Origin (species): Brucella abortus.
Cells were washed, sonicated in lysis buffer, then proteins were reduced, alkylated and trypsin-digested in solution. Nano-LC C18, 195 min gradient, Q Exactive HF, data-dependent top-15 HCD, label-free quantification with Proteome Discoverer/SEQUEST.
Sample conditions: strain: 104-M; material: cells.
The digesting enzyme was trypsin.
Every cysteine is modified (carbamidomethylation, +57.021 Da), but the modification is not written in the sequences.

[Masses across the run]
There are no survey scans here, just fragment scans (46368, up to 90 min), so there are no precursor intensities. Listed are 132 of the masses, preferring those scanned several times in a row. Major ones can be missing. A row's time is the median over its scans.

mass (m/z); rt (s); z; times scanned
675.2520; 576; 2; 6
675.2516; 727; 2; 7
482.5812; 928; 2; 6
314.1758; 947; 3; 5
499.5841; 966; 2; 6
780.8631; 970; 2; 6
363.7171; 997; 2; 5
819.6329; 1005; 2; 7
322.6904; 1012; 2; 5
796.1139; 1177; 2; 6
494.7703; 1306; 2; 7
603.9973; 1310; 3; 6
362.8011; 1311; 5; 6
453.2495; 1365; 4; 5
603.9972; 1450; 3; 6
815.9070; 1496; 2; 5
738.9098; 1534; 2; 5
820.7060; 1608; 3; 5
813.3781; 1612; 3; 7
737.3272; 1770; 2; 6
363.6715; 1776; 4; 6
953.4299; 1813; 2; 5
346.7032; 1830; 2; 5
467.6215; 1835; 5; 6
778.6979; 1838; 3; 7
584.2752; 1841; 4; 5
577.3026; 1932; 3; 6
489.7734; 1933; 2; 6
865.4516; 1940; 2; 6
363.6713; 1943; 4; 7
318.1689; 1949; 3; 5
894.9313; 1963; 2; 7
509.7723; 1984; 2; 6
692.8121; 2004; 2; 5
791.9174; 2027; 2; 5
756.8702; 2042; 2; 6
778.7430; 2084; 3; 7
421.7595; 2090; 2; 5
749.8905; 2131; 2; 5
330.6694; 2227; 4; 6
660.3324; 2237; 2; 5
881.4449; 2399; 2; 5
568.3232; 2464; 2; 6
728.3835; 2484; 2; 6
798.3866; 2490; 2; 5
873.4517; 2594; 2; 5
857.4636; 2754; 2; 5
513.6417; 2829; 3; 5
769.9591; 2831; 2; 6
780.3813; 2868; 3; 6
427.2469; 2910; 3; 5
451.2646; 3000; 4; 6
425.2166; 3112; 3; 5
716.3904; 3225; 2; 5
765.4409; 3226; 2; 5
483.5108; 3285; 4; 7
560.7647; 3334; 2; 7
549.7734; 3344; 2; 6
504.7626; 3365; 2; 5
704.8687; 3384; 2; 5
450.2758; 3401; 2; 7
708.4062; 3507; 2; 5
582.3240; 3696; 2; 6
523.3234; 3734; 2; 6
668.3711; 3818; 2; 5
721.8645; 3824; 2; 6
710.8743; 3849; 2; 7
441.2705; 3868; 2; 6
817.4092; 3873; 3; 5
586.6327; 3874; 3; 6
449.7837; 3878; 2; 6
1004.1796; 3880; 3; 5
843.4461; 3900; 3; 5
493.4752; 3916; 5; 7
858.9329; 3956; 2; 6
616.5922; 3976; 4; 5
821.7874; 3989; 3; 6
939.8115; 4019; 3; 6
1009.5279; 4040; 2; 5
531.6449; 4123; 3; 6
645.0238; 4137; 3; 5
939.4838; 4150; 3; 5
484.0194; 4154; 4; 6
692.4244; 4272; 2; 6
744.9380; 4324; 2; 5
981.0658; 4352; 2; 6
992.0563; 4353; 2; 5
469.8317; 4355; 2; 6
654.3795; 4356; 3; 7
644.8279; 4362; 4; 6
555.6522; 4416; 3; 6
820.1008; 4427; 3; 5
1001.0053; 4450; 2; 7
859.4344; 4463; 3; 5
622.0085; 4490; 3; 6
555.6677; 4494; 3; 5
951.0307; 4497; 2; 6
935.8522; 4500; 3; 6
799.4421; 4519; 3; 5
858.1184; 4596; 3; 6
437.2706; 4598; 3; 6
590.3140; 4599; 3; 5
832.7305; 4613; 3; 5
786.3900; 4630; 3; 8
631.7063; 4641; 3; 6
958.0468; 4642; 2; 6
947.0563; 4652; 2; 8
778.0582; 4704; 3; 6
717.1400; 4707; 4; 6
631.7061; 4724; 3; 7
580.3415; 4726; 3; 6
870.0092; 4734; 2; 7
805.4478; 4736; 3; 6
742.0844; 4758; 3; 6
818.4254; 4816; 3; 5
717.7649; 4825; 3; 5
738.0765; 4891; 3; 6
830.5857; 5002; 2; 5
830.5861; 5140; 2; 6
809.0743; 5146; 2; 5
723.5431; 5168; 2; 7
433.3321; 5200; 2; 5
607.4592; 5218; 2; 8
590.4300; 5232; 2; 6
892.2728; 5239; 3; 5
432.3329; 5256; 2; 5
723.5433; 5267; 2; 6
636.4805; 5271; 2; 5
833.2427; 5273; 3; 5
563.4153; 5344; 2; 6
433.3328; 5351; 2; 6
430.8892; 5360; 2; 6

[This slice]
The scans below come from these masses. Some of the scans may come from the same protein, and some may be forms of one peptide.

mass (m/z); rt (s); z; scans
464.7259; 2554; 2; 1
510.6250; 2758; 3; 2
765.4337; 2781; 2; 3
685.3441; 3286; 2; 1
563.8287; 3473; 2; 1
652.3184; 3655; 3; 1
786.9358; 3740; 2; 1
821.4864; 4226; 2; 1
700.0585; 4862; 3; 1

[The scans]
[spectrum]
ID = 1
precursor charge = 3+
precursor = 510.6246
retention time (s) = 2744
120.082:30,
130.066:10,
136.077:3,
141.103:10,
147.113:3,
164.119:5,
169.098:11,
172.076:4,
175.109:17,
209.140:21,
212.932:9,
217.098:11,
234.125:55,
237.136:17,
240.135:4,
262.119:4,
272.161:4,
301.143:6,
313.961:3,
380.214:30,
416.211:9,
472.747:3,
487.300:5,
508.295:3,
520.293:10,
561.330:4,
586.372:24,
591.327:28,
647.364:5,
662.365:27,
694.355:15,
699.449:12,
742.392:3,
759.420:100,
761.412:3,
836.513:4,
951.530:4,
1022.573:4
Interpretation: HVTAVADHLVQALR
Estimated probability: 99%
Peaks accounted for: a2+ 209.14 | b2+ 237.14 | VTA internal 272.16 | b8++ 416.21 | b9++ 472.75 | y4+ 487.30 | b5+ 508.30 | y10++ 561.33 | y5+ 586.37 | y12++ 647.36 | b7+ 694.36 | y6+ 699.45 | y7+ 836.51 | y8+ 951.53 | y9+ 1022.57

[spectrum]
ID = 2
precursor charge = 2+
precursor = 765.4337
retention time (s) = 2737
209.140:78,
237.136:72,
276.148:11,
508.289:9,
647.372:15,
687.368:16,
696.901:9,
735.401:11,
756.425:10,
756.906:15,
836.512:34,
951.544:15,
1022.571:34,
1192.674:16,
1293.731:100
Same neutral mass as scan 1, in a different charge state and at about the same time. Shared peaks include scan 1's b2+, b5+, y7+, y8+, y9+ and y12++.
Interpretation: HVTAVADHLVQALR
Estimated probability: 90%
Peaks accounted for: a2+ 209.14 | b2+ 237.14 | b5+ 508.29 | y12++ 647.37 | y13++ 696.90 | p-H2O++ 756.43 | p-NH3++ 756.91 | y7+ 836.51 | y8+ 951.54 | y9+ 1022.57 | y11+ 1192.67 | y12+ 1293.73

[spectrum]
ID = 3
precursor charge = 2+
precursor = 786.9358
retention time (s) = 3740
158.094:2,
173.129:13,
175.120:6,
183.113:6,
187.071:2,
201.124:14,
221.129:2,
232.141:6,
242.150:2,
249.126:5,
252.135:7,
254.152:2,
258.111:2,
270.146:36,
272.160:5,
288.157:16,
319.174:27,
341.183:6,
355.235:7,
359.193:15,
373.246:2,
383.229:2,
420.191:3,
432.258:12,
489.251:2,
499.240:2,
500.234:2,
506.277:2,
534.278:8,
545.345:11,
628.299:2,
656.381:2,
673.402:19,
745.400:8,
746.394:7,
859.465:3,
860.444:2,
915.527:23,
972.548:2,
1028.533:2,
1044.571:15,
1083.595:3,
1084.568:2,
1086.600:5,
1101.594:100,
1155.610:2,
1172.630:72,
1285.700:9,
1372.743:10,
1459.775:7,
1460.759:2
Interpretation: ISSLAGEEIQLISGR
Estimated probability: 99%
Peaks accounted for: y1-NH3+ 158.09 | a2+ 173.13 | y1+ 175.12 | b2-H2O+ 183.11 | GE internal 187.07 | b2+ 201.12 | y2+ 232.14 | IQ internal 242.15 | SLA-H2O internal 254.15 | AGE internal 258.11 | b3-H2O+ 270.15 | SLA internal 272.16 | b3+ 288.16 | y3+ 319.17 | IQL internal 355.24 | SSLA internal 359.19 | b4-H2O+ 383.23 | y4+ 432.26 | EEIQ internal 500.23 | y5+ 545.35 | y6-NH3+ 656.38 | y6+ 673.40 | y8+ 915.53 | b10+ 1028.53 | y9+ 1044.57 | y10-NH3+ 1084.57 | y10+ 1101.59 | y11-NH3+ 1155.61 | y11+ 1172.63 | y13+ 1372.74 | y14+ 1459.78

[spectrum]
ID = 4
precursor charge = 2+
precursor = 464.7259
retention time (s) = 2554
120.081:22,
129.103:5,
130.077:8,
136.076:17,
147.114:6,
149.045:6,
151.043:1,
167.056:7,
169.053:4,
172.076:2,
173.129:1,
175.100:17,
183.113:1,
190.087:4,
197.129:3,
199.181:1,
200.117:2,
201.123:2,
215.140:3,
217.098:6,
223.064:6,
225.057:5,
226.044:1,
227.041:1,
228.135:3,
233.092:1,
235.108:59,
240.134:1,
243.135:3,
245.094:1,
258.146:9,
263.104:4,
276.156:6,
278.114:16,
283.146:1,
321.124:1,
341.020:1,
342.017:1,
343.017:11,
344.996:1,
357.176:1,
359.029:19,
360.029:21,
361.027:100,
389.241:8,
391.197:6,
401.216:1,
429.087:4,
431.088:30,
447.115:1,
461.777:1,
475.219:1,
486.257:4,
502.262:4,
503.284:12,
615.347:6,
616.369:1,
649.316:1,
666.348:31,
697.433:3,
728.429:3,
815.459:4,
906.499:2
Interpretation: DFYNLEK
Estimated probability: 99%
Peaks accounted for: F immonium 120.08 | y1-H2O+ 129.10 | Y immonium 136.08 | y1+ 147.11 | a2+ 235.11 | b2-H2O+ 245.09 | y2-H2O+ 258.15 | b2+ 263.10 | y2+ 276.16 | NLE internal 357.18 | y3+ 389.24 | YNL internal 391.20 | y4-NH3+ 486.26 | y4+ 503.28 | y5-NH3+ 649.32 | y5+ 666.35
Likely interfering peptide: LSLITPER/2 at m/z 464.78, with b2+ 201.12 | y3+ 401.22 | y4+ 502.26 | y5+ 615.35 | y6+ 728.43 | y7+ 815.46

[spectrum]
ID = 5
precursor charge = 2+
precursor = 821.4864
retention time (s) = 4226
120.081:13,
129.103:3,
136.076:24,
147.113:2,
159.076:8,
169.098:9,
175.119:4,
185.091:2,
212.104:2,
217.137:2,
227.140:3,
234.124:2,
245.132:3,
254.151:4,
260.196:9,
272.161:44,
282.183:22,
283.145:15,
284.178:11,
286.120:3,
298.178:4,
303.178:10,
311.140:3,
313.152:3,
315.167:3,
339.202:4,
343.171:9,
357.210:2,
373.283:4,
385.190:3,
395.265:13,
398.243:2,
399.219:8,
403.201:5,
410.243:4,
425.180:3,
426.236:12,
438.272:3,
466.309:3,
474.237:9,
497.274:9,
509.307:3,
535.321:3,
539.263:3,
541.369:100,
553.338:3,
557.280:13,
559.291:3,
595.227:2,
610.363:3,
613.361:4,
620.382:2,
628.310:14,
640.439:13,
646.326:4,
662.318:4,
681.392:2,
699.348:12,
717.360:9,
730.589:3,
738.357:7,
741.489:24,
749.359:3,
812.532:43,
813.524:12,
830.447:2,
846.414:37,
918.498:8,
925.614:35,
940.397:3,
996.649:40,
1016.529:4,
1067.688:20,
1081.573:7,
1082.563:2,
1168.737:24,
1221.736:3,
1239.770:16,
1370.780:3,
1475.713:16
Interpretation: SALMATAAIATVPAILK
Estimated probability: 99%
Peaks accounted for: y1-H2O+ 129.10 | y1+ 147.11 | b2+ 159.08 | PA internal 169.10 | LM-CO internal 217.14 | LM internal 245.13 | b3-H2O+ 254.15 | y2+ 260.20 | b3+ 272.16 | PAI internal 282.18 | TVP internal 298.18 | ATAA internal 315.17 | y3+ 373.28 | b4-H2O+ 385.19 | PAIL internal 395.27 | b4+ 403.20 | b5+ 474.24 | y5+ 541.37 | b6-H2O+ 557.28 | y13++ 620.38 | b7-H2O+ 628.31 | y6+ 640.44 | b7+ 646.33 | b8-H2O+ 699.35 | b8+ 717.36 | y7+ 741.49 | y8+ 812.53 | b9+ 830.45 | y9+ 925.61 | y10+ 996.65 | y11+ 1067.69 | y12+ 1168.74 | y13+ 1239.77

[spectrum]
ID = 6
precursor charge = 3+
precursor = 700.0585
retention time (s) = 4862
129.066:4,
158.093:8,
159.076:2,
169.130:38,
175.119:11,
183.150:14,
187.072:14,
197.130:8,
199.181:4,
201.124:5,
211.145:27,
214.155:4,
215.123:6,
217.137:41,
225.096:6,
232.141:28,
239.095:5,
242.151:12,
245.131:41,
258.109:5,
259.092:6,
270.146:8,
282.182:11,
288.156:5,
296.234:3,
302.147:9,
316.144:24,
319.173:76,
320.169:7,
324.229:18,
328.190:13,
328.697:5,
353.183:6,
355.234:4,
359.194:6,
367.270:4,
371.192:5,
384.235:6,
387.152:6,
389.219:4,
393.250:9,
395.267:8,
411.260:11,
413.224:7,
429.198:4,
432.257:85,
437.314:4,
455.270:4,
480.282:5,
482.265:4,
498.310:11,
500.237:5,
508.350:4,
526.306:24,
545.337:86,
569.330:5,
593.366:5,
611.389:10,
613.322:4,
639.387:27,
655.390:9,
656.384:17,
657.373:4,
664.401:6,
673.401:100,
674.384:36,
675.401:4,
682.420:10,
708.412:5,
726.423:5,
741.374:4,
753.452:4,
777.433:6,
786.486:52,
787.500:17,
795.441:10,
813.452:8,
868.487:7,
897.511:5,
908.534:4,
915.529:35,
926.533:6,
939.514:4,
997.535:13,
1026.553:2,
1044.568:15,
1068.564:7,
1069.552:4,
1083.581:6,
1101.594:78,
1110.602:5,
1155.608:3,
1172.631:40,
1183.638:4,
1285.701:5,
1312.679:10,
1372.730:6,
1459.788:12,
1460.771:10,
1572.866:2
Relative to scan 3, the neutral mass is about 525.30 Da heavier. Recurring here: that scan's y5+, y6+, y8+, y9+, y10+, y11+, y13+ and y14+. Shifted by that mass: scan 3's b2+ to 726.42 (b7+ here), b3+ to 813.45 (b8+ here).
Interpretation: LMAPLISSLAGEEIQLISGR
Estimated probability: 99%
Peaks accounted for: AG internal 129.07 | y1-NH3+ 158.09 | GE-CO internal 159.08 | y1+ 175.12 | PL-CO internal 183.15 | GE internal 187.07 | IS internal 201.12 | PL internal 211.15 | IQ-CO internal 214.16 | a2+ 217.14 | y2+ 232.14 | IQ internal 242.15 | b2+ 245.13 | AGE internal 258.11 | EE internal 259.09 | ISS-H2O internal 270.15 | APL internal 282.18 | ISS internal 288.16 | y3-NH3+ 302.15 | y3+ 319.17 | PLI internal 324.23 | EIQ-H2O internal 353.18 | IQL internal 355.23 | SSLA internal 359.19 | EIQ internal 371.19 | AGEE internal 387.15 | APLI internal 395.27 | PLIS internal 411.26 | b4+ 413.22 | GEEI internal 429.20 | y4+ 432.26 | a5+ 498.31 | EEIQ internal 500.24 | b5+ 526.31 | y5+ 545.34 | b6+ 639.39 | y6-H2O+ 655.39 | y6-NH3+ 656.38 | y6+ 673.40 | b7-H2O+ 708.41 | b7+ 726.42 | y7+ 786.49 | b8-H2O+ 795.44 | b8+ 813.45 | y8-H2O+ 897.51 | b9-H2O+ 908.53 | y8+ 915.53 | b9+ 926.53 | y9-H2O+ 1026.55 | y9+ 1044.57 | y10-H2O+ 1083.58 | y10+ 1101.59 | y11-NH3+ 1155.61 | y11+ 1172.63 | b12+ 1183.64 | y12+ 1285.70 | b13+ 1312.68 | y13+ 1372.73 | y14+ 1459.79 | y15+ 1572.87

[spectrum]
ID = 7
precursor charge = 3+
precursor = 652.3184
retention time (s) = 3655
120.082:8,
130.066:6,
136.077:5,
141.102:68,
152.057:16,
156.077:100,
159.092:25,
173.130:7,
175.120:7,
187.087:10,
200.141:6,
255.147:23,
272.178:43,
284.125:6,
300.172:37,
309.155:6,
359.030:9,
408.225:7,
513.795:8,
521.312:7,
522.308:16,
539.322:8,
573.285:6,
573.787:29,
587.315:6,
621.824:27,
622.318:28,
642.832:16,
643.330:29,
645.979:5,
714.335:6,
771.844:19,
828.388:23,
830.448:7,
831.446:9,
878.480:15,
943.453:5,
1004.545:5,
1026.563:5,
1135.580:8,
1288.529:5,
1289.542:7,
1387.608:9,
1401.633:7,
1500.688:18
Interpretation: IWLDDDFGDERAPGLVH
Estimated probability: 90%
Peaks accounted for: F immonium 120.08 | y1+ 156.08 | W immonium 159.09 | y2+ 255.15 | a2+ 272.18 | b2+ 300.17 | y5+ 522.31 | y13++ 714.34 | y14++ 771.84 | y15++ 828.39 | y8+ 878.48

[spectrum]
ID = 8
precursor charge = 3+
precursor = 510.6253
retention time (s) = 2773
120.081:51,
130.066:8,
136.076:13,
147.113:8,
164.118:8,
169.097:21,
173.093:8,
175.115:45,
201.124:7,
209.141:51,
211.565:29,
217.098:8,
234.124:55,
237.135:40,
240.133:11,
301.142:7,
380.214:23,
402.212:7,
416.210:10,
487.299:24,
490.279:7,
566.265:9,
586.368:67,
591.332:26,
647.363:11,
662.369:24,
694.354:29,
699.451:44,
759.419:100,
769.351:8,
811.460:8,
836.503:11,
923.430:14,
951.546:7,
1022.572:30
The same neutral mass as scan 2, at another charge. The peaks in common include scan 2's b2+, y7+, y8+, y9+ and y12++.
Interpretation: HVTAVADHLVQALR
Estimated probability: 99%
Peaks accounted for: a2+ 209.14 | b2+ 237.14 | b8++ 416.21 | y4+ 487.30 | b5-H2O+ 490.28 | y5+ 586.37 | y12++ 647.36 | b7+ 694.35 | y6+ 699.45 | y7+ 836.50 | y8+ 951.55 | y9+ 1022.57

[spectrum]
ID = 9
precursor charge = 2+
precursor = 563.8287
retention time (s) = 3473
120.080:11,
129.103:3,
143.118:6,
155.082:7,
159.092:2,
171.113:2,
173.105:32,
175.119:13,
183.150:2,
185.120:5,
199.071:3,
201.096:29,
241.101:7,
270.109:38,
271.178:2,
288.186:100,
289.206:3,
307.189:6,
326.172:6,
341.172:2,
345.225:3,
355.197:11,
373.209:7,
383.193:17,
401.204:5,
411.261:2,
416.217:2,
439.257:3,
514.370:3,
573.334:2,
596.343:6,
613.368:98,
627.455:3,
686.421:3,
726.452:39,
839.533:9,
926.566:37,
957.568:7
Interpretation: AESIIPIDIR
Estimated probability: 99%
Peaks accounted for: y1+ 175.12 | b3-H2O+ 270.11 | y2-NH3+ 271.18 | y5++ 307.19 | PID internal 326.17 | a4+ 373.21 | b4-H2O+ 383.19 | b4+ 401.20 | SIIP internal 411.26 | IPID internal 439.26 | y5-NH3+ 596.34 | y5+ 613.37 | y6+ 726.45 | y7+ 839.53 | y8+ 926.57
Likely interfering peptide: AVSAIILDGIR/2 at m/z 564.34, with b2+ 171.11 | y3+ 345.23 | y5+ 573.33 | y6+ 686.42 | y9+ 957.57

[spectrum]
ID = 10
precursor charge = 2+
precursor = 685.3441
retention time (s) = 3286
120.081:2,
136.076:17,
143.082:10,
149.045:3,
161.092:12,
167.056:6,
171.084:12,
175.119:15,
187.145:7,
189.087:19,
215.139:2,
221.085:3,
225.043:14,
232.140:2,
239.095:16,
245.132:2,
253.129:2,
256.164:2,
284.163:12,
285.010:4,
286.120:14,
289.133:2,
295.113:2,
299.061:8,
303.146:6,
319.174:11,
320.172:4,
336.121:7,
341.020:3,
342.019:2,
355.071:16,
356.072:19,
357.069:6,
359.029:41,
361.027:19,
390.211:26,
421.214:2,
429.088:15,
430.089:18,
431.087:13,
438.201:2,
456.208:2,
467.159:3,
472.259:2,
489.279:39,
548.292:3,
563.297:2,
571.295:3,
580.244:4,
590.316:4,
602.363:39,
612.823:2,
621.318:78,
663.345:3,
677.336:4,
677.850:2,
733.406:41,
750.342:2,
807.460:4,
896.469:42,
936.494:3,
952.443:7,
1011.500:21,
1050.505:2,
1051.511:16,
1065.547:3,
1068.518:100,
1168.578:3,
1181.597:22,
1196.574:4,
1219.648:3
Interpretation: STIGDYMIVASGR
Estimated probability: 99%
Peaks accounted for: Y immonium 136.08 | a2+ 161.09 | y1+ 175.12 | TI-CO internal 187.15 | b2+ 189.09 | TI internal 215.14 | y2+ 232.14 | MI internal 245.13 | b3-H2O+ 284.16 | YM internal 295.11 | y3+ 319.17 | GDY internal 336.12 | y4+ 390.21 | b5-H2O+ 456.21 | GDYM internal 467.16 | y5+ 489.28 | y6+ 602.36 | y7+ 733.41 | y8+ 896.47 | y9+ 1011.50 | y10-H2O+ 1050.51 | b10+ 1051.51 | y10+ 1068.52 | y11+ 1181.60

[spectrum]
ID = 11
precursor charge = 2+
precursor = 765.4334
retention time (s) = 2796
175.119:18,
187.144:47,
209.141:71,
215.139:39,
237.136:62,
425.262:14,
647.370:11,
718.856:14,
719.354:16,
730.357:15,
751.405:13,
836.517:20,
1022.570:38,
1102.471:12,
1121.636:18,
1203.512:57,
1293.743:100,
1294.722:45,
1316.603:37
Same neutral mass as scan 1, at another charge. Recurring here: scan 1's b2+, y7+, y9+ and y12++.
Interpretation: HVTAVADHLVQALR
Estimated probability: 90%
Peaks accounted for: y1+ 175.12 | a2+ 209.14 | b2+ 237.14 | y12++ 647.37 | y7+ 836.52 | y9+ 1022.57 | y10+ 1121.64 | y12+ 1293.74

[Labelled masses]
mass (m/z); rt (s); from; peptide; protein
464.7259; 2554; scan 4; DFYNLEK; rsfS
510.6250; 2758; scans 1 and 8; HVTAVADHLVQALR; rsfS
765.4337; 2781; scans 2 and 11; HVTAVADHLVQALR; rsfS
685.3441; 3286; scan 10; STIGDYMIVASGR; rsfS
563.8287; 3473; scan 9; AESIIPIDIR; rsfS
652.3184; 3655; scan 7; IWLDDDFGDERAPGLVH; rsfS
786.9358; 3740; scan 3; ISSLAGEEIQLISGR; Phage holin family protein (Q2YRH6)
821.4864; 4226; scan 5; SALMATAAIATVPAILK; Phage holin family protein (Q2YRH6)
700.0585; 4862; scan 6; LMAPLISSLAGEEIQLISGR; Phage holin family protein (Q2YRH6)

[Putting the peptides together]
- Scans 1, 2, 4, 7, 8, 9, 10 and 11: 5 peptides of Ribosomal silencing factor RsfS (rsfS, Q57B49). These scans cover residues 40-49, 52-64, 68-81 and 117-140 of its 140 residues.
- Scans 3, 5 and 6: 3 peptides of Phage holin family protein (BAB1_1674, Q2YRH6). These scans cover residues 4-23 and 101-117 of its 143 residues.